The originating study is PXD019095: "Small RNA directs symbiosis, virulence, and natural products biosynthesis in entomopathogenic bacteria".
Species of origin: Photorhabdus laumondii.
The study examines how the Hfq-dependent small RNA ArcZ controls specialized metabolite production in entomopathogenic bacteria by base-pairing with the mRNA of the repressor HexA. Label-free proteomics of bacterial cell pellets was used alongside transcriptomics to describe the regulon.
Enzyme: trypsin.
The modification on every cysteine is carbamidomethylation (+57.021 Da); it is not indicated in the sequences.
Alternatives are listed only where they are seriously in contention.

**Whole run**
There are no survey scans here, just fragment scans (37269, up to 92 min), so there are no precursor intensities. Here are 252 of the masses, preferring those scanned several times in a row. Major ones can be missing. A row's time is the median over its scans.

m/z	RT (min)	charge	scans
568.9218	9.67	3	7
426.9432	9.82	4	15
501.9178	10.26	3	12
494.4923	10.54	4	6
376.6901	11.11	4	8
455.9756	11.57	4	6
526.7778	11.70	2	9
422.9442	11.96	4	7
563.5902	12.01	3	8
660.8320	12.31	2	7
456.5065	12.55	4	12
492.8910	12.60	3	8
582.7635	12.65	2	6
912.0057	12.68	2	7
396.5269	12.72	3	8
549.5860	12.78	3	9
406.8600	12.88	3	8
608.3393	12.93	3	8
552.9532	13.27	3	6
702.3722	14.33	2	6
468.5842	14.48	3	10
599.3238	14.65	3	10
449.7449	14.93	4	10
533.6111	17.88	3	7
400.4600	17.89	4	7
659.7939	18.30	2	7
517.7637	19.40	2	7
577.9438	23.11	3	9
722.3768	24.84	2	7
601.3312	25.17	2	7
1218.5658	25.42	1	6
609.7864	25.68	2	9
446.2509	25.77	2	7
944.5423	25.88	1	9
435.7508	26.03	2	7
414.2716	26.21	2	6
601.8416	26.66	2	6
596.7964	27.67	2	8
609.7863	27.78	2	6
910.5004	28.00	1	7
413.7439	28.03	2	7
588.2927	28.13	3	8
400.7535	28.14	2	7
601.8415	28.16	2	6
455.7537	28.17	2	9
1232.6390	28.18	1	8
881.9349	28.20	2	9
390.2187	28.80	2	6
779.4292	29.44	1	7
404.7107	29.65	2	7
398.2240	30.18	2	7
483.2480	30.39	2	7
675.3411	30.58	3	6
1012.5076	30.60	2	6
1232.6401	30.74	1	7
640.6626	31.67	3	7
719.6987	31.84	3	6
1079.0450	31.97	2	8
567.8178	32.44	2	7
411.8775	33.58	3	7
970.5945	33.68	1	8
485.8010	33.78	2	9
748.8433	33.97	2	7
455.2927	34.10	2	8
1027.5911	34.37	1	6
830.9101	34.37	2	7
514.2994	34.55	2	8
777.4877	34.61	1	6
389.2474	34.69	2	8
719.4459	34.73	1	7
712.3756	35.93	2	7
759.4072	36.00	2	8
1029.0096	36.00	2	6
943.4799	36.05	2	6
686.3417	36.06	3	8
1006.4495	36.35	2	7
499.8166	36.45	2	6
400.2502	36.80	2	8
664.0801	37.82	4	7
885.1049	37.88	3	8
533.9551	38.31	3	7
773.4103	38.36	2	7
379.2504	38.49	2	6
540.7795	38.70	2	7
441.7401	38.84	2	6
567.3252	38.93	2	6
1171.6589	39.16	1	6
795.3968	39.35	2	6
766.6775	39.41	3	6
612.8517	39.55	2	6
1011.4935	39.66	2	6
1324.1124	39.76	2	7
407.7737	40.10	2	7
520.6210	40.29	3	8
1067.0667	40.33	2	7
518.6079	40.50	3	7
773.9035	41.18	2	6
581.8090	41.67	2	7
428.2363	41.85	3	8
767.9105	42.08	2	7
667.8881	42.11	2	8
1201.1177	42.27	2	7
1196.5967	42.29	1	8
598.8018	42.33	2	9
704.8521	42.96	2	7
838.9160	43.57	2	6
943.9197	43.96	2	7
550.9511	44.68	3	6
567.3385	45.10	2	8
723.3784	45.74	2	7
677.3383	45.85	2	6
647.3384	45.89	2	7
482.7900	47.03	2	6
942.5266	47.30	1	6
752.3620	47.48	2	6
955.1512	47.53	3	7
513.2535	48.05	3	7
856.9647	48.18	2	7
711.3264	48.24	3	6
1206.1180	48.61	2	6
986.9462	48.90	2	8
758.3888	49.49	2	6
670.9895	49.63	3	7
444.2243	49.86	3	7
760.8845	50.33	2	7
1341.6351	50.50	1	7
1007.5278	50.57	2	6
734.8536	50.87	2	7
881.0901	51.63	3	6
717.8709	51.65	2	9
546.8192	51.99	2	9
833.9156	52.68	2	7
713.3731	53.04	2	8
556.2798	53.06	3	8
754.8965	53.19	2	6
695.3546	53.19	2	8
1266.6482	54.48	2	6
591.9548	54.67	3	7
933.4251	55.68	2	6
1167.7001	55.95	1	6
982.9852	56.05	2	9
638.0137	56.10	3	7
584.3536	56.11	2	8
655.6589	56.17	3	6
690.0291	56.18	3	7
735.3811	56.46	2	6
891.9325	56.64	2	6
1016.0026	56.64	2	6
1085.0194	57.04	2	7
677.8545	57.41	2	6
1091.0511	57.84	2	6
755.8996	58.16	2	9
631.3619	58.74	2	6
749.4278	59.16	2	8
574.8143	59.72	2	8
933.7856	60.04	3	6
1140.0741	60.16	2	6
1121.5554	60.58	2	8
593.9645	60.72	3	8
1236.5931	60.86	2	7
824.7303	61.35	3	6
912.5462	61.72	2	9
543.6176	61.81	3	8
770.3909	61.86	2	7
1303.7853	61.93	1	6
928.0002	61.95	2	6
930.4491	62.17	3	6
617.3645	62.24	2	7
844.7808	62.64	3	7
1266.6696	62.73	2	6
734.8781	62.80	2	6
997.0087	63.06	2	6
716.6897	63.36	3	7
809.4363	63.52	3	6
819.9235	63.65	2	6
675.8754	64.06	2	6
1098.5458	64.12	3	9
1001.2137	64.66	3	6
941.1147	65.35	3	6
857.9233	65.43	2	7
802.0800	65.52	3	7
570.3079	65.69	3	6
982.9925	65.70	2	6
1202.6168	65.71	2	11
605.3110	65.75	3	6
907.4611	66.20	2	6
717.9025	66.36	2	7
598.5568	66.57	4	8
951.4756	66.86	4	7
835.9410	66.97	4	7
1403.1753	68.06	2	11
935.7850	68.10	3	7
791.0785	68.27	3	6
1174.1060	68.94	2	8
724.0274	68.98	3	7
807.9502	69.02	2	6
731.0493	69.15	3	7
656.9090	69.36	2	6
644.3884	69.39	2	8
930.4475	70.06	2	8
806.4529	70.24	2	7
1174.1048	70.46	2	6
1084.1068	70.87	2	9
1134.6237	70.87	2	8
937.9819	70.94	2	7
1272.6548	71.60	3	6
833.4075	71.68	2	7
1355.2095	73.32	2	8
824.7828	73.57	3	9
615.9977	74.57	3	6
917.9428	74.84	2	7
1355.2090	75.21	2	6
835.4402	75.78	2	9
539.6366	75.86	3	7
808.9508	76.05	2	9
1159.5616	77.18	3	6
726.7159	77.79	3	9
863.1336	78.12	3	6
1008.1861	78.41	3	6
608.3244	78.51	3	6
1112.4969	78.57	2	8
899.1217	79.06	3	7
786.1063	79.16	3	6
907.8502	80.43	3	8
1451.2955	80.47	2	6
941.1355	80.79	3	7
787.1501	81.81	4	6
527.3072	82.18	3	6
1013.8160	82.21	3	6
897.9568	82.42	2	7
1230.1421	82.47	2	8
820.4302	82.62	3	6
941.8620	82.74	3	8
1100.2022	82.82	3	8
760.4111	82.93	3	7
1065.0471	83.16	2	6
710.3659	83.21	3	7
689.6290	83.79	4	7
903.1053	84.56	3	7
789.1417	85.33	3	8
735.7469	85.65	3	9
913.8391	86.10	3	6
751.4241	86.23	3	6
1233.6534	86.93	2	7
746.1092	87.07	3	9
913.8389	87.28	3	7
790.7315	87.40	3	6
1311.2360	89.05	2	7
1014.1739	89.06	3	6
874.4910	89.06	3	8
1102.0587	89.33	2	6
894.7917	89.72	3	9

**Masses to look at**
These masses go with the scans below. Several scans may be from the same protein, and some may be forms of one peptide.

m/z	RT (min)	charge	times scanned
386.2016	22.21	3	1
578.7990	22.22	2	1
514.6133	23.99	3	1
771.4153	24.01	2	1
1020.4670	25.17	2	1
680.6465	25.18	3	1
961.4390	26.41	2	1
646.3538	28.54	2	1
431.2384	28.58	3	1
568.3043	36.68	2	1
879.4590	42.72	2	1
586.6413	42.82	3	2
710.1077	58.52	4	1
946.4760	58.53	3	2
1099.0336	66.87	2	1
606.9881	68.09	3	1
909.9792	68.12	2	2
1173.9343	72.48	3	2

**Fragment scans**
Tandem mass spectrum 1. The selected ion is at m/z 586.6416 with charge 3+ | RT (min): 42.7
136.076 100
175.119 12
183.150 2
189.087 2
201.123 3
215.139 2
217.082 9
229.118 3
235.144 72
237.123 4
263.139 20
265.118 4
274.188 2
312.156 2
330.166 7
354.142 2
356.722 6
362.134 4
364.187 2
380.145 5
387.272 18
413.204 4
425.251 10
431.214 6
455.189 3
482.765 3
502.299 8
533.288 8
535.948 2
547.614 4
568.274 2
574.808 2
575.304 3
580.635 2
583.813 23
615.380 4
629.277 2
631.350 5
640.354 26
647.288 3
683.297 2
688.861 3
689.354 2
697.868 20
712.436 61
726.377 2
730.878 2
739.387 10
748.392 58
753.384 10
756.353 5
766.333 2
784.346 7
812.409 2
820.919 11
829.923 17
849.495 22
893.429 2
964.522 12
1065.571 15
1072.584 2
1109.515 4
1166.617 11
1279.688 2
Peptide call: VYTDLTTDHPIDLVR
Reliability: 99%
Source protein: fructose-bisphosphate aldolase (fbaB, A0A6L9JLD9)
Annotation:
y1: 175.119
y2: 274.188
y3: 387.272
y4: 502.299
y5: 615.380
y6: 712.436
y6++: 356.722
y7: 849.495
y7++: 425.251
y8: 964.522
y8++: 482.765
y9: 1065.571
y9++: 533.288
y10: 1166.617
y10++: 583.813
y11++: 640.354
y12++: 697.868
y13++: 748.392
y14++: 829.923
b2: 263.139
b3: 364.187
y10-H2O++: 574.808
y10-NH3++: 575.304
y11-H2O++: 631.350
y12-H2O++: 688.861
y12-NH3++: 689.354
y13-H2O++: 739.387
y14-H2O++: 820.919
a2: 235.144
precursor-H2O+++: 580.635
internal-TD-CO: 189.087
internal-DL-CO: 201.123
internal-LT: 215.139
internal-TD: 217.082
internal-DL: 229.118
internal-YT-CO: 237.123
internal-YT: 265.118
internal-TDL-H2O: 312.156
internal-TDL: 330.166
internal-TDH: 354.142
internal-YTD-H2O: 362.134
internal-YTD: 380.145
internal-TDLT: 431.214
internal-TTDH: 455.189
imm Y: 136.076

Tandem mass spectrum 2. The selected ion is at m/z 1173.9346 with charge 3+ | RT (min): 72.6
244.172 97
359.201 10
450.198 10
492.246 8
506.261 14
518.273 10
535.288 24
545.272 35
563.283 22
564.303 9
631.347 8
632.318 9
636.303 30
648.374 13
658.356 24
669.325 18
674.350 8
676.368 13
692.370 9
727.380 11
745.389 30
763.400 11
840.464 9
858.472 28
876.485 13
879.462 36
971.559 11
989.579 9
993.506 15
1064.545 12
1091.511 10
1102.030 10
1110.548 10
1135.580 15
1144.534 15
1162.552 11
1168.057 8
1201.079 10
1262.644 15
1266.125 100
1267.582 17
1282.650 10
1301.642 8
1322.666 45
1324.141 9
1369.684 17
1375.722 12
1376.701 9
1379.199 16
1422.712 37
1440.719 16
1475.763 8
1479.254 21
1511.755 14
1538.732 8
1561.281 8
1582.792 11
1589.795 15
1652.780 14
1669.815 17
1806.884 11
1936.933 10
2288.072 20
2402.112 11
Peptide call: LAGTGYLSILPVDQGVEHSAAASFAANPLYFDPK
Reliability: 99%
Source protein: fructose-bisphosphate aldolase (fbaB, A0A6L9JLD9)
Annotation:
y4: 506.261
y5: 669.325
y7: 879.462
y8: 993.506
y9: 1064.545
y10: 1135.580
y11: 1282.650
y12: 1369.684
y13: 1440.719
y14: 1511.755
y15: 1582.792
y16: 1669.815
y17: 1806.884
y21++: 1110.548
y22++: 1168.057
y24++: 1266.125
y25++: 1322.666
y26++: 1379.199
y27++: 1422.712
y28++: 1479.254
b6: 563.283
b7: 676.368
b8: 763.400
b9: 876.485
y21-NH3++: 1102.030
b6-H2O: 545.272
b7-H2O: 658.356
b8-H2O: 745.389
b9-H2O: 858.472
b10-H2O: 971.559
a6: 535.288
a7: 648.374
internal-PLYFD: 636.303

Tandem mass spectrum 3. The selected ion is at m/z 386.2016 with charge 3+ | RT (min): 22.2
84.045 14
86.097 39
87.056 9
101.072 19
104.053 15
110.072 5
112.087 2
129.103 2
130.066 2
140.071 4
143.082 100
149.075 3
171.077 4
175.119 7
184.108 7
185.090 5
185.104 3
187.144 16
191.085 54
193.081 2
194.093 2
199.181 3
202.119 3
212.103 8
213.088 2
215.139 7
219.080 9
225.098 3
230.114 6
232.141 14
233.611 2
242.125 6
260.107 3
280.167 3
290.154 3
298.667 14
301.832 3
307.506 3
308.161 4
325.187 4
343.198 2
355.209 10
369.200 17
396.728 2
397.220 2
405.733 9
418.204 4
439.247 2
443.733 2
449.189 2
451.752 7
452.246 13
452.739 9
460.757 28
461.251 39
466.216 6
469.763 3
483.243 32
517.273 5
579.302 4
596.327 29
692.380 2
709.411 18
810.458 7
Peptide call: SMQTLLNHGR
Reliability: 99%
Source protein: fructose-bisphosphate aldolase (fbaB, A0A6L9JLD9)
Annotation:
y1: 175.119
y2: 232.141
y3: 369.200
y3++: 185.104
y4: 483.243
y4++: 242.125
y5: 596.327
y5++: 298.667
y6: 709.411
y6++: 355.209
y7: 810.458
y7++: 405.733
y8++: 469.763
b2: 219.080
y4-NH3: 466.216
y4-NH3++: 233.611
y5-NH3: 579.302
y5-NH3++: 290.154
y6-NH3: 692.380
y7-H2O++: 396.728
y7-NH3++: 397.220
y8-H2O++: 460.757
y8-NH3++: 461.251
a2: 191.085
internal-TL-CO: 187.144
internal-QT-CO: 202.119
internal-QT-H2O: 212.103
internal-TL: 215.139
internal-QT: 230.114
internal-MQ: 260.107
internal-QTL-H2O: 325.187
internal-QTL: 343.198
imm Q-NH3: 84.045
imm L/I: 86.097
imm N: 87.056
imm Q: 101.072
imm M: 104.053
imm H: 110.072
imm R-NH3: 112.087

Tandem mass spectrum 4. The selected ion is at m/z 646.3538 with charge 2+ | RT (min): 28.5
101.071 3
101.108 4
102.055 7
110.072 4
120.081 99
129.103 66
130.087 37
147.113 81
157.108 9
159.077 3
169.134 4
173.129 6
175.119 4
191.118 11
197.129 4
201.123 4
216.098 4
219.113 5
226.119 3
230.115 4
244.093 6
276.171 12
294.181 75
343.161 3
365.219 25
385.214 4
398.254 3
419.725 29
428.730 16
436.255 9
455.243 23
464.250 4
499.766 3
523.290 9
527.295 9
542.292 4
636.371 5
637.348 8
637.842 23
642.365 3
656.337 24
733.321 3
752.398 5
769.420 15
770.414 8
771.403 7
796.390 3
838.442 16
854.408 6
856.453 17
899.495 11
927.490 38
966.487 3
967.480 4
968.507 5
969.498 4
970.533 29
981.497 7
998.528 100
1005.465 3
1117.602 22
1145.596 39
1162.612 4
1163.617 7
Peptide call: RQIEEISAAFK
Reliability: 99%
Source protein: fructose-bisphosphate aldolase (fbaB, A0A6L9JLD9)
Annotation:
y1: 147.113
y2: 294.181
y3: 365.219
y4: 436.255
y5: 523.290
y6: 636.371
b3: 398.254
b4: 527.295
b5: 656.337
b6: 769.420
b6++: 385.214
b7: 856.453
b7++: 428.730
b8: 927.490
b8++: 464.250
b9: 998.528
b9++: 499.766
b10: 1145.596
y1-H2O: 129.103
y1-NH3: 130.087
y2-H2O: 276.171
b6-NH3: 752.398
b7-H2O: 838.442
b7-H2O++: 419.725
b8-H2O++: 455.243
b9-NH3: 981.497
a8: 899.495
a9: 970.533
a10: 1117.602
precursor-H2O++: 637.348
precursor-NH3++: 637.842
internal-SA: 159.077
internal-IS-CO: 173.129
internal-AF-CO: 191.118
internal-IS: 201.123
internal-AF: 219.113
internal-SAA: 230.115
imm Q: 101.071
imm K: 101.108
imm E: 102.055
imm F: 120.081
b6 isotope: 770.414

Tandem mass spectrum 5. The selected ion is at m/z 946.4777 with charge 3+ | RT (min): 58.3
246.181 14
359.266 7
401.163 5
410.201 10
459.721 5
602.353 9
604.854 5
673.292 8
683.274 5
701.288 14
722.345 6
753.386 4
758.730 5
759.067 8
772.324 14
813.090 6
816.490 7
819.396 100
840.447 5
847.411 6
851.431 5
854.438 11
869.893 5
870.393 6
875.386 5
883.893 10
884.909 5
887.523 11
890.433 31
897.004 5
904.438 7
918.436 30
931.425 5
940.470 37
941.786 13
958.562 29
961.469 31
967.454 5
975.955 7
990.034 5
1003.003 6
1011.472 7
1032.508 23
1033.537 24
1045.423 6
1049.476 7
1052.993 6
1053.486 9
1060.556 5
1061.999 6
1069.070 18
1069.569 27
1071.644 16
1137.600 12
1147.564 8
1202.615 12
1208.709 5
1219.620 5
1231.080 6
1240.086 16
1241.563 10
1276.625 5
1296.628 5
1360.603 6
Peptide call: EGVDYHASADLTGQANHLAATIGADIVK
Reliability: 99%
Source protein: fructose-bisphosphate aldolase (fbaB, A0A6L9JLD9)
Annotation:
y2: 246.181
y3: 359.266
y6: 602.353
y8: 816.490
y9: 887.523
y10: 958.562
y11: 1071.644
y12: 1208.709
y12++: 604.854
y17++: 840.447
y18++: 897.004
y20++: 990.034
y21++: 1033.537
y22++: 1069.070
y23++: 1137.600
y25++: 1276.625
y25+++: 851.431
b4: 401.163
b6: 701.288
b7: 772.324
b10: 1045.423
b17++: 883.893
b19++: 975.955
b20++: 1011.472
b21++: 1061.999
b25++: 1240.086
b26++: 1296.628
y22-NH3++: 1060.556
b6-H2O: 683.274
b12-H2O: 1241.563
b17-NH3++: 875.386
b18-H2O++: 931.425
b19-NH3++: 967.454
b21-H2O++: 1052.993
b21-NH3++: 1053.486
b25-H2O++: 1231.080
a6: 673.292
y22++ isotope: 1069.569
Probably mixed in: GNPTVEAEVHLEGGFVGLAAAPSGASTGSR, charge 3, m/z 946.80; its peaks: y8 722.345, y9 819.396, y10 890.433, y11 961.469, y12 1032.508, b11 1147.564, y14 1202.615

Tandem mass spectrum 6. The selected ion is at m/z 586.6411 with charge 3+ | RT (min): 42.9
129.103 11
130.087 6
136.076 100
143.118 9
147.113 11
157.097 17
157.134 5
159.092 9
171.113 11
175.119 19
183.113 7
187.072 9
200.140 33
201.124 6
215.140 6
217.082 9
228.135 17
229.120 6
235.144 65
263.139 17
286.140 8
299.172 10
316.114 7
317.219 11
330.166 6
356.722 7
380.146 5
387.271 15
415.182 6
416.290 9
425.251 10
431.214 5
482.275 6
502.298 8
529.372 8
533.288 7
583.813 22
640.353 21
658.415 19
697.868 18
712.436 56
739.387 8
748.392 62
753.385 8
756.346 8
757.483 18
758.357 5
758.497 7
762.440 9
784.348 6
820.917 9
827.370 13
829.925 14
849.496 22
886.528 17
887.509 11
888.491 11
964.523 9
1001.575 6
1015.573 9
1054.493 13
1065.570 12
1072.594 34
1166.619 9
Same precursor as scan 1 and at about the same time. The peaks in common include scan 1's y9, y9++, y10, y10++, y11++, y12++, y13++ and y14++.
Peptide call: VYTDLTTDHPIDLVR
Reliability: 99%
Source protein: fructose-bisphosphate aldolase (fbaB, A0A6L9JLD9)
Annotation:
y1: 175.119
y3: 387.271
y4: 502.298
y6: 712.436
y6++: 356.722
y7: 849.496
y7++: 425.251
y8: 964.523
y9: 1065.570
y9++: 533.288
y10: 1166.619
y10++: 583.813
y11++: 640.353
y12++: 697.868
y13++: 748.392
y14++: 829.925
b2: 263.139
y13-H2O++: 739.387
y14-H2O++: 820.917
a2: 235.144
internal-DL-CO: 201.124
internal-LT: 215.140
internal-TD: 217.082
internal-DL: 229.120
internal-TDL: 330.166
internal-YTD: 380.146
internal-TDLT: 431.214
imm Y: 136.076

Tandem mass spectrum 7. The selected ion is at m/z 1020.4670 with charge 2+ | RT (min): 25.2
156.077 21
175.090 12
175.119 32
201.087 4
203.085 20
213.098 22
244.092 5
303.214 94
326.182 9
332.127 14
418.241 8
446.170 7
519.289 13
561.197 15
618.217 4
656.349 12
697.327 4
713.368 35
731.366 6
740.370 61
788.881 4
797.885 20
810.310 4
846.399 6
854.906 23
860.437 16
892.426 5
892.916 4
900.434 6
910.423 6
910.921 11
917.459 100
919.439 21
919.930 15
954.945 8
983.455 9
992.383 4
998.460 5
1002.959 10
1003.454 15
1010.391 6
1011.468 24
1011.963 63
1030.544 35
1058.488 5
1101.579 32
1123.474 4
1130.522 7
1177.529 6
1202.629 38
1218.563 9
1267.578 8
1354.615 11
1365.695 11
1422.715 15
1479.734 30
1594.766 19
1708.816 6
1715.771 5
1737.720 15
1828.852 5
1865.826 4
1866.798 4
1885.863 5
Peptide call: MAENN[Deamidated]GGYTAIGFGHTDKR
Reliability: 99%
Source protein: fructose-bisphosphate aldolase (fbaB, A0A6L9JLD9)
Annotation:
y1: 175.119
y2: 303.214
y3: 418.241
y4: 519.289
y5: 656.349
y6: 713.368
y7: 860.437
y8: 917.459
y9: 1030.544
y10: 1101.579
y11: 1202.629
y12: 1365.695
y13: 1422.715
y14: 1479.734
y14++: 740.370
y15: 1594.766
y15++: 797.885
y16: 1708.816
y16++: 854.906
y18++: 954.945
b2: 203.085
b3: 332.127
b4: 446.170
b5: 561.197
b6: 618.217
b10: 1010.391
b11: 1123.474
b17: 1737.720
b18: 1865.826
y8-NH3: 900.434
y14-H2O++: 731.366
y15-H2O++: 788.881
y16-NH3++: 846.399
y17-H2O++: 910.423
y17-NH3++: 910.921
b10-H2O: 992.383
a2: 175.090
precursor-H2O++: 1011.468
internal-AE: 201.087
internal-EN: 244.092

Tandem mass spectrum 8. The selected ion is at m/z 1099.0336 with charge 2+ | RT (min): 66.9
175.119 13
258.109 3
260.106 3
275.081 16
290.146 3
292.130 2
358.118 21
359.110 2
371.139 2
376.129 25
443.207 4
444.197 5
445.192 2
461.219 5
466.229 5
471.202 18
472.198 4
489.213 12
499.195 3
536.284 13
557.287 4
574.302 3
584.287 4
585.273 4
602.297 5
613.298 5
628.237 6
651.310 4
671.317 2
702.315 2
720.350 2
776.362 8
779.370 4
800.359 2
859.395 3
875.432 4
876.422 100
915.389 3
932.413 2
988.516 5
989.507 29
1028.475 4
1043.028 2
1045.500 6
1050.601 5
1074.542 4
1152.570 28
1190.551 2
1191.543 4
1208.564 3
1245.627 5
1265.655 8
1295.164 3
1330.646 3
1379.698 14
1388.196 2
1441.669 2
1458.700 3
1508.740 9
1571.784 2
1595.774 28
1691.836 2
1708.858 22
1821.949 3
Peptide call: CNTILSENLYLPGADFVDR
Reliability: 99%
Source protein: fructose-bisphosphate aldolase (fbaB, A0A6L9JLD9)
Annotation:
y1: 175.119
y2: 290.146
y4: 536.284
y5: 651.310
y7: 779.370
y8: 876.422
y9: 989.507
y10: 1152.570
y11: 1265.655
y12: 1379.698
y13: 1508.740
y14: 1595.774
y15: 1708.858
y16: 1821.949
b2: 275.081
b3: 376.129
b4: 489.213
b5: 602.297
b8: 932.413
b9: 1045.500
b10: 1208.564
y8-NH3: 859.395
y15-NH3: 1691.836
b3-H2O: 358.118
b4-H2O: 471.202
b5-H2O: 584.287
b5-NH3: 585.273
b6-H2O: 671.317
b7-H2O: 800.359
b8-NH3: 915.389
b9-NH3: 1028.475
b10-H2O: 1190.551
b10-NH3: 1191.543
b13-NH3: 1458.700
a4: 461.219
a5: 574.302
b4-H2O isotope: 472.198

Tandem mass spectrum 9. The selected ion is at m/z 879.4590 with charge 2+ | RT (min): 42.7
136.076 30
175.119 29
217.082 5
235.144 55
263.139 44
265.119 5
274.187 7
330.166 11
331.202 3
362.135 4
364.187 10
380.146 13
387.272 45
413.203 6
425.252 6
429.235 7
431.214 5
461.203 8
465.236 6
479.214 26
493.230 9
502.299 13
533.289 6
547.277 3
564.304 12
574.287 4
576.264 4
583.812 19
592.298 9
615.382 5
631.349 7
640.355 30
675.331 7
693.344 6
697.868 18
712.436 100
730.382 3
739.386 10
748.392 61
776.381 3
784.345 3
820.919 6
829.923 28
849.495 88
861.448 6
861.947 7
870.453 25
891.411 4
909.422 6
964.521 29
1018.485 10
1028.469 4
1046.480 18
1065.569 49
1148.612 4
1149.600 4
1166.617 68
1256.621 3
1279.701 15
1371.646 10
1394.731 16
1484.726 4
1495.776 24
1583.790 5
The same neutral mass as scan 1, in a different charge state and at about the same time. Recurring here: that scan's y9, y9++, y10, y10++, y11++, y12++, y13++ and y14++.
Peptide call: VYTDLTTDHPIDLVR
Reliability: 99%
Source protein: fructose-bisphosphate aldolase (fbaB, A0A6L9JLD9)
Annotation:
y1: 175.119
y2: 274.187
y3: 387.272
y4: 502.299
y5: 615.382
y6: 712.436
y7: 849.495
y7++: 425.252
y8: 964.521
y9: 1065.569
y9++: 533.289
y10: 1166.617
y10++: 583.812
y11: 1279.701
y11++: 640.355
y12: 1394.731
y12++: 697.868
y13: 1495.776
y13++: 748.392
y14++: 829.923
b2: 263.139
b3: 364.187
b4: 479.214
b5: 592.298
b6: 693.344
b8: 909.422
b9: 1046.480
b11: 1256.621
b12: 1371.646
b13: 1484.726
b14: 1583.790
y10-H2O: 1148.612
y10-NH3: 1149.600
y11-H2O++: 631.349
y13-H2O++: 739.386
y14-H2O++: 820.919
b4-H2O: 461.203
b5-H2O: 574.287
b6-H2O: 675.331
b7-H2O: 776.381
b8-H2O: 891.411
b9-H2O: 1028.469
a2: 235.144
a5: 564.304
a9: 1018.485
precursor-H2O++: 870.453
internal-TD: 217.082
internal-YT: 265.119
internal-TDL: 330.166
internal-YTD-H2O: 362.135
internal-YTD: 380.146
internal-TDLT: 431.214
internal-YTDL: 493.230
imm Y: 136.076

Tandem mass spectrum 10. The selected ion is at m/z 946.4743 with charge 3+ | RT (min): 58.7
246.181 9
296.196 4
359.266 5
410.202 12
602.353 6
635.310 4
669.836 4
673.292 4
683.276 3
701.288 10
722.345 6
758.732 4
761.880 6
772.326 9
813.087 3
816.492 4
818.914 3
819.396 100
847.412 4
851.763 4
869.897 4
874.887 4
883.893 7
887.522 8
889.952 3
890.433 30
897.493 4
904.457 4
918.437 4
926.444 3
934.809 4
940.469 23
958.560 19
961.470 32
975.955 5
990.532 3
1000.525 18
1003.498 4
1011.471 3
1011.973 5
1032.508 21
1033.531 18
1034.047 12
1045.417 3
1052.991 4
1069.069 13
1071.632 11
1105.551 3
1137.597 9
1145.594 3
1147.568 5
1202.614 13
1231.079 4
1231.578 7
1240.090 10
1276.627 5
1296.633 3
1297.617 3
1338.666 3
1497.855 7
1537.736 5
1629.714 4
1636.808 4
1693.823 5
Same precursor as scan 5 and at about the same time. Shared peaks include that scan's y6, y8, y9, y10, y11, y22++, y23++ and y25++.
Peptide call: EGVDYHASADLTGQANHLAATIGADIVK
Reliability: 90%
Source protein: fructose-bisphosphate aldolase (fbaB, A0A6L9JLD9)
Annotation:
y2: 246.181
y3: 359.266
y6: 602.353
y8: 816.492
y9: 887.522
y10: 958.560
y11: 1071.632
y22++: 1069.069
y23++: 1137.597
y25++: 1276.627
b6: 701.288
b7: 772.326
b10: 1045.417
b16: 1629.714
b17++: 883.893
b19++: 975.955
b20++: 1011.471
b25++: 1240.090
b26++: 1296.633
b6-H2O: 683.276
b17-H2O++: 874.887
b21-H2O++: 1052.991
b25-H2O++: 1231.079
b25-NH3++: 1231.578
a6: 673.292
b20++ isotope: 1011.973

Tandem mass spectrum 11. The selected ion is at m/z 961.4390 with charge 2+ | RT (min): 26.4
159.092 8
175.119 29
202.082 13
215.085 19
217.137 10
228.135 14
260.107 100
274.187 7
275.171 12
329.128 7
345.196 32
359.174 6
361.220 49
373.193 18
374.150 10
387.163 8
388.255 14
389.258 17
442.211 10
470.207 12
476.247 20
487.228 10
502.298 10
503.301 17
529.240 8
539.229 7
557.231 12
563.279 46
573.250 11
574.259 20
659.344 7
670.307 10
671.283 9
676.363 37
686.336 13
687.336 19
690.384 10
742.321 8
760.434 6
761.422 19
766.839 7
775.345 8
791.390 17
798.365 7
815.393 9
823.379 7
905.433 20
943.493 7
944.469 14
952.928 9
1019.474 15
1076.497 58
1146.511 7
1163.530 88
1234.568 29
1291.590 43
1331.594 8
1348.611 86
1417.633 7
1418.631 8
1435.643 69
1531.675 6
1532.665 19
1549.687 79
Peptide call: AGMINSGGASGNNDLSDSVR
Reliability: 99%
Source protein: fructose-bisphosphate aldolase (fbaB, A0A6L9JLD9)
Annotation:
y1: 175.119
y2: 274.187
y3: 361.220
y4: 476.247
y5: 563.279
y6: 676.363
y7: 791.390
y8: 905.433
y9: 1019.474
y10: 1076.497
y11: 1163.530
y12: 1234.568
y13: 1291.590
y14: 1348.611
y15: 1435.643
y16: 1549.687
y16++: 775.345
b3: 260.107
b4: 373.193
y11-NH3: 1146.511
y14-NH3: 1331.594
y15-H2O: 1417.633
y16-H2O: 1531.675
y16-NH3: 1532.665
y16-NH3++: 766.839
y17-NH3++: 823.379
b5-NH3: 470.207
b8-NH3: 671.283
b9-NH3: 742.321
a4: 345.196
precursor-NH3++: 952.928
internal-NS: 202.082
internal-IN: 228.135
internal-MIN: 359.174
y15-H2O isotope: 1418.631

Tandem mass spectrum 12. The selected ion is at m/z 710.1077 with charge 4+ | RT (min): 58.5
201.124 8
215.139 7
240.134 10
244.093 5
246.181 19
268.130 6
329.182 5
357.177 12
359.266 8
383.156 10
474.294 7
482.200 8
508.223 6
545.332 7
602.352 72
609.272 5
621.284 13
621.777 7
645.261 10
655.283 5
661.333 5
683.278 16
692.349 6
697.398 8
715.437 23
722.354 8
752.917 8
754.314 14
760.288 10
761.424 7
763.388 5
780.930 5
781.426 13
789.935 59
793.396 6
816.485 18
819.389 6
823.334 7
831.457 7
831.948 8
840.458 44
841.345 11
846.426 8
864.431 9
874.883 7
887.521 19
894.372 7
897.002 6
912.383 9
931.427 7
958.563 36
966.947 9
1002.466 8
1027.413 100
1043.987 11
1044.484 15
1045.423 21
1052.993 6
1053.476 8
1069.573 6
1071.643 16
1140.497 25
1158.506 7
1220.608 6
The same neutral mass as scan 10, at another charge and at about the same time. Shared peaks include that scan's b10, y2, y3, y6, y8, y9, y10 and y11.
Peptide call: EGVDYHASADLTGQANHLAATIGADIVK
Reliability: 99%
Source protein: fructose-bisphosphate aldolase (fbaB, A0A6L9JLD9)
Annotation:
y2: 246.181
y3: 359.266
y4: 474.294
y5: 545.332
y6: 602.352
y7: 715.437
y8: 816.485
y9: 887.521
y10: 958.563
y11: 1071.643
y14++: 697.398
y15++: 761.424
y16++: 789.935
y17++: 840.458
y18++: 897.002
b10: 1045.423
b11: 1158.506
y15-NH3++: 752.917
y16-H2O++: 780.930
y16-NH3++: 781.426
y17-H2O++: 831.457
y17-NH3++: 831.948
b3-H2O: 268.130
b4-H2O: 383.156
b6-H2O: 683.278
b7-H2O: 754.314
b8-H2O: 841.345
b9-H2O: 912.383
b10-H2O: 1027.413
b11-H2O: 1140.497
b17-H2O++: 874.883
b18-H2O++: 931.427
b19-H2O++: 966.947
b20-H2O++: 1002.466
b21-H2O++: 1052.993
b21-NH3++: 1053.476
internal-LT: 215.139
internal-GAD: 244.093
internal-IGAD: 357.177

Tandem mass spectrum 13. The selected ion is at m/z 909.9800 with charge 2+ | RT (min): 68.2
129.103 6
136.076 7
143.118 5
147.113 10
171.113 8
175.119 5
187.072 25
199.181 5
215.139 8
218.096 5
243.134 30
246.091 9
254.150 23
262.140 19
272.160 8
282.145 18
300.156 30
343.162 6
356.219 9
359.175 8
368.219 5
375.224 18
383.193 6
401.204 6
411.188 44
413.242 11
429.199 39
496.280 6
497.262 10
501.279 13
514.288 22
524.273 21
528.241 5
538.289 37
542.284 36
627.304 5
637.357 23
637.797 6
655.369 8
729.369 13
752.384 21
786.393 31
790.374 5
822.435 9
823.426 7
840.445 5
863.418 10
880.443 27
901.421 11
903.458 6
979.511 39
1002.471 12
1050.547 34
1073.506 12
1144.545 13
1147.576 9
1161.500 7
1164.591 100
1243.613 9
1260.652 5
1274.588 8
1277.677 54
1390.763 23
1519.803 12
Peptide call: EGIELINAVQDVYLDK
Reliability: 99%
Source protein: fructose-bisphosphate aldolase (fbaB, A0A6L9JLD9)
Annotation:
y1: 147.113
y2: 262.140
y3: 375.224
y4: 538.289
y5: 637.357
y6: 752.384
y7: 880.443
y8: 979.511
y9: 1050.547
y10: 1164.591
y11: 1277.677
y12: 1390.763
y13: 1519.803
b2: 187.072
b3: 300.156
b4: 429.199
b5: 542.284
b6: 655.369
b8: 840.445
y1-H2O: 129.103
y7-NH3: 863.418
y10-NH3: 1147.576
y11-NH3: 1260.652
b3-H2O: 282.145
b4-H2O: 411.188
b5-H2O: 524.273
b8-H2O: 822.435
b8-NH3: 823.426
a3: 272.160
a4: 401.204
a5: 514.288
internal-GI-CO: 143.118
internal-GI: 171.113
internal-IE-CO: 215.139
internal-IE: 243.134
internal-VQD: 343.162
internal-IEL: 356.219
internal-GIEL: 413.242
imm Y: 136.076

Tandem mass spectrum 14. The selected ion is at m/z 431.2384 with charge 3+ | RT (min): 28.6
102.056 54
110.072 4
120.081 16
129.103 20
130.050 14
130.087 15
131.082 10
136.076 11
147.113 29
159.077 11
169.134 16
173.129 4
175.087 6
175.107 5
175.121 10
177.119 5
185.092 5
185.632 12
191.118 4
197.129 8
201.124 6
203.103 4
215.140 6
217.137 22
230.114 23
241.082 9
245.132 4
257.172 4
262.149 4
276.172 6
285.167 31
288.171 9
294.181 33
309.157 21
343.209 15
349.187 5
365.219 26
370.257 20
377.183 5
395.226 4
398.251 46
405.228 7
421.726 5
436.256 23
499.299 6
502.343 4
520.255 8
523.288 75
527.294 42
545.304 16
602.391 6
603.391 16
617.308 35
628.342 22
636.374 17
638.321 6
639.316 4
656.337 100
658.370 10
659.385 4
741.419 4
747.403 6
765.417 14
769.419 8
Same neutral mass as scan 4, in a different charge state and at about the same time. The peaks in common include scan 4's b5, b6, y1, y2, y3, y4, y5 and y6.
Peptide call: RQIEEISAAFK
Reliability: 99%
Source protein: fructose-bisphosphate aldolase (fbaB, A0A6L9JLD9)
Annotation:
y1: 147.113
y2: 294.181
y3: 365.219
y4: 436.256
y5: 523.288
y5++: 262.149
y6: 636.374
y7: 765.417
b2: 285.167
b3: 398.251
b4: 527.294
b5: 656.337
b6: 769.419
y1-H2O: 129.103
y1-NH3: 130.087
y2-H2O: 276.172
y7-H2O: 747.403
b3-NH3++: 191.118
b5-H2O: 638.321
b5-NH3: 639.316
a2: 257.172
a3: 370.257
a4: 499.299
a5: 628.342
a6: 741.419
internal-SA-CO: 131.082
internal-SA: 159.077
internal-IS-CO: 173.129
internal-IS: 201.124
internal-SAA: 230.114
internal-SAAF: 377.183
imm E: 102.056
imm F: 120.081

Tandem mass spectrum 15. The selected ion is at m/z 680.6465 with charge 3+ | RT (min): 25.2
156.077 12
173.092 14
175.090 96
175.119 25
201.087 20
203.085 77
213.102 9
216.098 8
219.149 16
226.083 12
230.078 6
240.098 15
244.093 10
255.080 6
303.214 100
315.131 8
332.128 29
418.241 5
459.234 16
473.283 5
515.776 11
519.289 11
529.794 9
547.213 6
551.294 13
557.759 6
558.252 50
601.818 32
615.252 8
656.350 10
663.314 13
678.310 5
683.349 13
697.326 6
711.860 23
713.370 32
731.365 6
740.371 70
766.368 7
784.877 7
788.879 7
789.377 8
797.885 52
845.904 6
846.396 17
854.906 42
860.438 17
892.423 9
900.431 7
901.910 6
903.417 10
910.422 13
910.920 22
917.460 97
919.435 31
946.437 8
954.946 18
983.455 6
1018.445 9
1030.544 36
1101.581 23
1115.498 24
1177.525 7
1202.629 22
The same neutral mass as scan 7, in a different charge state and at about the same time. The peaks in common include that scan's y8, y9, y10, y11, y14++, y15++, y16++ and y18++.
Peptide call: MAENN[Deamidated]GGYTAIGFGHTDKR
Reliability: 90%
Source protein: fructose-bisphosphate aldolase (fbaB, A0A6L9JLD9)
Annotation:
y1: 175.119
y2: 303.214
y3: 418.241
y4: 519.289
y5: 656.350
y6: 713.370
y7: 860.438
y8: 917.460
y8++: 459.234
y9: 1030.544
y9++: 515.776
y10: 1101.581
y10++: 551.294
y11: 1202.629
y11++: 601.818
y12++: 683.349
y13++: 711.860
y14++: 740.371
y15++: 797.885
y16++: 854.906
y17++: 919.435
y18++: 954.946
b2: 203.085
b3: 332.128
y8-NH3: 900.431
y14-H2O++: 731.365
y15-H2O++: 788.879
y15-NH3++: 789.377
y16-H2O++: 845.904
y16-NH3++: 846.396
y17-H2O++: 910.422
y17-NH3++: 910.920
y18-NH3++: 946.437
a2: 175.090
internal-TA: 173.092
internal-AE: 201.087
internal-EN-CO: 216.098
internal-EN-H2O: 226.083
internal-NN[Deamidated]: 230.078
internal-EN: 244.093
internal-AEN: 315.131

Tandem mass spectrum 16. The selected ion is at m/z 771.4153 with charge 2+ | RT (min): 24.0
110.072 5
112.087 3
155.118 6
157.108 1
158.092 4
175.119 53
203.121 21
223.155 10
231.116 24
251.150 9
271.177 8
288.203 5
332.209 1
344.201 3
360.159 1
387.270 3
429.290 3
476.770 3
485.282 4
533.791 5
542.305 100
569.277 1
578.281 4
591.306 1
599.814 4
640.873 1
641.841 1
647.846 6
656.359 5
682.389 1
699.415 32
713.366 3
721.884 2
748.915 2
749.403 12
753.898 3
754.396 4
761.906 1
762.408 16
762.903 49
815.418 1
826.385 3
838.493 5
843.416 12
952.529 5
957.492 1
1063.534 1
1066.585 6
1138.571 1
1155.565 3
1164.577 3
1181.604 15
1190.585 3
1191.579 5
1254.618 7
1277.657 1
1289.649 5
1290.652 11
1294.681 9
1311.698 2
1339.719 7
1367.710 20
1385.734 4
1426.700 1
Peptide call: VMIDNNRPNTVLR
Reliability: 99%
Source protein: fructose-bisphosphate aldolase (fbaB, A0A6L9JLD9)
Annotation:
y1: 175.119
y2: 288.203
y3: 387.270
y6: 699.415
y8++: 485.282
y9++: 542.305
y10++: 599.814
y11: 1311.698
y11++: 656.359
y12++: 721.884
b2: 231.116
b3: 344.201
b7: 843.416
b10: 1155.565
b10++: 578.281
b11: 1254.618
b12: 1367.710
y1-H2O: 157.108
y1-NH3: 158.092
y2-NH3: 271.177
y6-NH3: 682.389
y7-NH3: 838.493
y8-NH3: 952.529
y8-NH3++: 476.770
y9-NH3: 1066.585
y9-NH3++: 533.791
y10-NH3: 1181.604
y10-NH3++: 591.306
y11-NH3: 1294.681
y11-NH3++: 647.846
y12-NH3++: 713.366
b7-NH3: 826.385
b10-H2O++: 569.277
a2: 203.121
a7: 815.418
a12: 1339.719
precursor-H2O++: 762.408
precursor-NH3++: 762.903
internal-MID: 360.159
imm R-NH3: 112.087

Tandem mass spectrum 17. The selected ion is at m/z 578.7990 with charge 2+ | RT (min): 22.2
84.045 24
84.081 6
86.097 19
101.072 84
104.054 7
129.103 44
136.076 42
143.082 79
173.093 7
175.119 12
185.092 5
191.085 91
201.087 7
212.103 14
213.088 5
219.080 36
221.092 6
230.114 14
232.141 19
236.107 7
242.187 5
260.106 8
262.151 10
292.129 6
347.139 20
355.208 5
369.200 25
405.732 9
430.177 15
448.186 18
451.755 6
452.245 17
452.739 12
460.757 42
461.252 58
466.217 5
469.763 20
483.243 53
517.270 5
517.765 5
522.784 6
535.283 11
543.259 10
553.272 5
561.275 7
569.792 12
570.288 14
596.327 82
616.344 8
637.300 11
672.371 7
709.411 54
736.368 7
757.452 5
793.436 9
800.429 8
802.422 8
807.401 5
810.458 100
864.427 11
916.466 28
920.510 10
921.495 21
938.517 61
The same neutral mass as scan 3, at another charge and at about the same time. The peaks in common include that scan's y3, y4, y5, y6, y6++, y7, y7++ and y8++.
Peptide call: SMQTLLNHGR
Reliability: 99%
Source protein: fructose-bisphosphate aldolase (fbaB, A0A6L9JLD9)
Annotation:
y1: 175.119
y2: 232.141
y3: 369.200
y4: 483.243
y5: 596.327
y6: 709.411
y6++: 355.208
y7: 810.458
y7++: 405.732
y8: 938.517
y8++: 469.763
y9++: 535.283
b2: 219.080
b3: 347.139
b4: 448.186
b5: 561.275
y4-NH3: 466.217
y7-NH3: 793.436
y8-H2O: 920.510
y8-NH3: 921.495
y8-H2O++: 460.757
y8-NH3++: 461.252
b4-H2O: 430.177
b5-H2O: 543.259
a2: 191.085
precursor-H2O++: 569.792
precursor-NH3++: 570.288
internal-QT-H2O: 212.103
internal-QT: 230.114
internal-MQ: 260.106
imm Q-NH3: 84.045
imm L/I: 86.097
imm Q: 101.072
imm M: 104.054
Probably mixed in: GAYGAVIM[Oxidation]DSR, charge 2, m/z 578.28; its peaks: y2 262.151, b3 292.129, y5 637.300, y6 736.368, y7 807.401, y8 864.427

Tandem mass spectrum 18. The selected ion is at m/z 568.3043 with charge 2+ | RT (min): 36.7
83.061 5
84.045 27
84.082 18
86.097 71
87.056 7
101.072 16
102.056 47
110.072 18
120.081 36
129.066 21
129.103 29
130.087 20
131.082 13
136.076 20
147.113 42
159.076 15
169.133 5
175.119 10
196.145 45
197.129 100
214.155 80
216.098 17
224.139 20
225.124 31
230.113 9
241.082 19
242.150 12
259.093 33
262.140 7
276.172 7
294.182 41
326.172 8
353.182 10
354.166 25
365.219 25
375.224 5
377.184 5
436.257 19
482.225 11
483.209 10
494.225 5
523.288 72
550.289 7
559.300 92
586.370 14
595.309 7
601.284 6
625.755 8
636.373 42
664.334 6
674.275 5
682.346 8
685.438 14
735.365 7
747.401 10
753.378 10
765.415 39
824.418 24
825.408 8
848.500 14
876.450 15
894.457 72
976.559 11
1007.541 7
Compared with scan 4, this peptide measures about 156.10 Da lighter. Shared peaks include scan 4's y1, y2, y3, y4, y5 and y6. Moved by the same mass: that scan's b3 to 242.150 (b2 here).
Peptide call: QIEEISAAFK
Reliability: 99%
Source protein: fructose-bisphosphate aldolase (fbaB, A0A6L9JLD9)
Annotation:
y1: 147.113
y2: 294.182
y3: 365.219
y4: 436.257
y5: 523.288
y6: 636.373
y7: 765.415
y8: 894.457
y9: 1007.541
b2: 242.150
y1-H2O: 129.103
y1-NH3: 130.087
y2-H2O: 276.172
y7-H2O: 747.401
y8-H2O: 876.450
b2-H2O: 224.139
b2-NH3: 225.124
b3-H2O: 353.182
b3-NH3: 354.166
b4-H2O: 482.225
b4-NH3: 483.209
b5-H2O: 595.309
b6-H2O: 682.346
b7-H2O: 753.378
b8-H2O: 824.418
b8-NH3: 825.408
a1: 101.072
a2: 214.155
precursor-H2O++: 559.300
internal-SA-CO: 131.082
internal-SA: 159.076
internal-SAA: 230.113
internal-EE-H2O: 241.082
internal-EE: 259.093
internal-SAAF: 377.184
imm E-H2O: 84.045
imm K-NH3: 84.082
imm L/I: 86.097
imm E: 102.056
imm F: 120.081

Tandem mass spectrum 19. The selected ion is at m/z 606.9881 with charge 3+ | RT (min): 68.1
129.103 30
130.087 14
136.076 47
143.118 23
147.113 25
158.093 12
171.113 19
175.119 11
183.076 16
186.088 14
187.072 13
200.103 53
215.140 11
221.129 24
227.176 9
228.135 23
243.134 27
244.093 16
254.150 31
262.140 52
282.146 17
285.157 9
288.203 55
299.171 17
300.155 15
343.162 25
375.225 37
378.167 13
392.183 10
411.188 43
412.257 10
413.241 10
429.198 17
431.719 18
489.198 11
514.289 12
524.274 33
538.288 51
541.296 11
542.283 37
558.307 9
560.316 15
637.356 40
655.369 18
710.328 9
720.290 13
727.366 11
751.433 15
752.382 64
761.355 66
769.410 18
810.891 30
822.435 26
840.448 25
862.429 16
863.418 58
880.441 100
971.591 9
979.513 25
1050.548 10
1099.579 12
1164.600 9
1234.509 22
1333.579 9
Same neutral mass as scan 13, at another charge and at about the same time. Recurring here: that scan's y3, y4, y5, y6, y7, y8, y9 and y10.
Peptide call: EGIELINAVQDVYLDK
Reliability: 99%
Source protein: fructose-bisphosphate aldolase (fbaB, A0A6L9JLD9)
Annotation:
y1: 147.113
y2: 262.140
y3: 375.225
y4: 538.288
y5: 637.356
y6: 752.382
y7: 880.441
y8: 979.513
y9: 1050.548
y10: 1164.600
b2: 187.072
b3: 300.155
b4: 429.198
b5: 542.283
b6: 655.369
b7: 769.410
b8: 840.448
y1-H2O: 129.103
y1-NH3: 130.087
y7-H2O: 862.429
y7-NH3: 863.418
y7-H2O++: 431.719
b3-H2O: 282.146
b4-H2O: 411.188
b5-H2O: 524.274
b8-H2O: 822.435
a5: 514.289
internal-GI-CO: 143.118
internal-NA-CO: 158.093
internal-GI: 171.113
internal-NA: 186.088
internal-IE-CO: 215.140
internal-LI: 227.176
internal-IN: 228.135
internal-IE: 243.134
internal-QD: 244.093
internal-NAV: 285.157
internal-INA: 299.171
internal-VQD: 343.162
internal-DVY: 378.167
internal-YLD: 392.183
internal-LINA: 412.257
internal-GIEL: 413.241
imm Y: 136.076

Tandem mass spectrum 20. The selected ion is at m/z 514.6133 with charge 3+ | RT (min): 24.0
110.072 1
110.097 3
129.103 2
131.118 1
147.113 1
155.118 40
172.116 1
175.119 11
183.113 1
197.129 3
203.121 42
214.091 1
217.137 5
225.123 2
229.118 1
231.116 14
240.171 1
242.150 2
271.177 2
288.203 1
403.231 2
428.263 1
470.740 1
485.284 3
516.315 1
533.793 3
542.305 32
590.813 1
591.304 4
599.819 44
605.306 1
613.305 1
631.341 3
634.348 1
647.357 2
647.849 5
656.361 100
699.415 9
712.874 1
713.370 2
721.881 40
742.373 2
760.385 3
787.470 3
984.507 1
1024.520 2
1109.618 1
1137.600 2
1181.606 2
Same neutral mass as scan 16, in a different charge state and at about the same time. Shared peaks include that scan's y1, y2, y6, y8++, y9++, y10++, y11++ and y12++.
Peptide call: VMIDNNRPNTVLR
Reliability: 99%
Source protein: fructose-bisphosphate aldolase (fbaB, A0A6L9JLD9)
Annotation:
y1: 175.119
y2: 288.203
y6: 699.415
y7++: 428.263
y8++: 485.284
y9++: 542.305
y10++: 599.819
y11++: 656.361
y12++: 721.881
b2: 231.116
b8++: 470.740
y2-NH3: 271.177
y9-NH3++: 533.793
y10-NH3: 1181.606
y10-H2O++: 590.813
y10-NH3++: 591.304
y11-H2O++: 647.357
y11-NH3++: 647.849
y12-H2O++: 712.874
y12-NH3++: 713.370
a2: 203.121
internal-ID: 229.118

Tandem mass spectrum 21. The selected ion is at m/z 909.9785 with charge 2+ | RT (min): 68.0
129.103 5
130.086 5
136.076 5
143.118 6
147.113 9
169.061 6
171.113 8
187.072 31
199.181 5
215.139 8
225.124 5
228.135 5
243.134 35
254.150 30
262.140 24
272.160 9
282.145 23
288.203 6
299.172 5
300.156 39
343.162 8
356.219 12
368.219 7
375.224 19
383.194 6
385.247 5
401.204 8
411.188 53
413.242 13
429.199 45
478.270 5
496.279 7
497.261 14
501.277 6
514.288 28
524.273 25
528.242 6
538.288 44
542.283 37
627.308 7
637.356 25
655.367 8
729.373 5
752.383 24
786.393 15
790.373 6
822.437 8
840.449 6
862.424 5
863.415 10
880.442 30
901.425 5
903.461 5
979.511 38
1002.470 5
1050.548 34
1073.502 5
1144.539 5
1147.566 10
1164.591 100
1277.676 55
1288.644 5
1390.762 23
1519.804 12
Same neutral mass as scan 19, at another charge and at about the same time. Shared peaks include scan 19's y3, y4, y5, y6, y7, y8, y9 and y10.
Peptide call: EGIELINAVQDVYLDK
Reliability: 99%
Source protein: fructose-bisphosphate aldolase (fbaB, A0A6L9JLD9)
Annotation:
y1: 147.113
y2: 262.140
y3: 375.224
y4: 538.288
y5: 637.356
y6: 752.383
y7: 880.442
y8: 979.511
y9: 1050.548
y10: 1164.591
y11: 1277.676
y12: 1390.762
y13: 1519.804
b2: 187.072
b3: 300.156
b4: 429.199
b5: 542.283
b6: 655.367
b8: 840.449
y1-H2O: 129.103
y1-NH3: 130.086
y7-H2O: 862.424
y7-NH3: 863.415
y10-NH3: 1147.566
b2-H2O: 169.061
b3-H2O: 282.145
b4-H2O: 411.188
b5-H2O: 524.273
b8-H2O: 822.437
a3: 272.160
a4: 401.204
a5: 514.288
internal-GI-CO: 143.118
internal-GI: 171.113
internal-IE-CO: 215.139
internal-IE-H2O: 225.124
internal-IN: 228.135
internal-IE: 243.134
internal-INA: 299.172
internal-VQD: 343.162
internal-IEL: 356.219
internal-GIEL: 413.242
imm Y: 136.076

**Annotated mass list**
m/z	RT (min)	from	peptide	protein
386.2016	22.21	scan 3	SMQTLLNHGR	fbaB
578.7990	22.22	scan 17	SMQTLLNHGR	fbaB
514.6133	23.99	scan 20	VMIDNNRPNTVLR	fbaB
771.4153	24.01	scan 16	VMIDNNRPNTVLR	fbaB
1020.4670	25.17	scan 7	MAENN[Deamidated]GGYTAIGFGHTDKR	fbaB
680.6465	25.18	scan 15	MAENN[Deamidated]GGYTAIGFGHTDKR	fbaB
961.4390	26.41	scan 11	AGMINSGGASGNNDLSDSVR	fbaB
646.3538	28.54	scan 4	RQIEEISAAFK	fbaB
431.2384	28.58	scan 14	RQIEEISAAFK	fbaB
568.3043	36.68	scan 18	QIEEISAAFK	fbaB
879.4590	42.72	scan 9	VYTDLTTDHPIDLVR	fbaB
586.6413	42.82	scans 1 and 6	VYTDLTTDHPIDLVR	fbaB
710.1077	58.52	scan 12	EGVDYHASADLTGQANHLAATIGADIVK	fbaB
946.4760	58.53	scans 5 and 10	EGVDYHASADLTGQANHLAATIGADIVK	fbaB
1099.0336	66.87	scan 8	CNTILSENLYLPGADFVDR	fbaB
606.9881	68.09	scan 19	EGIELINAVQDVYLDK	fbaB
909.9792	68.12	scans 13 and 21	EGIELINAVQDVYLDK	fbaB
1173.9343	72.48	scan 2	LAGTGYLSILPVDQGVEHSAAASFAANPLYFDPK	fbaB

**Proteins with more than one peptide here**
- Scans 1, 2, 3, 4, 5, 6, 7, 8, 9, 10, 11, 12, 13, 14, 15, 16, 17, 18, 19, 20 and 21: 11 peptides of fructose-bisphosphate aldolase (fbaB, A0A6L9JLD9). These scans cover residues 20-95, 177-187, 210-237, 240-273, 284-303 and 329-344 of its 349 residues.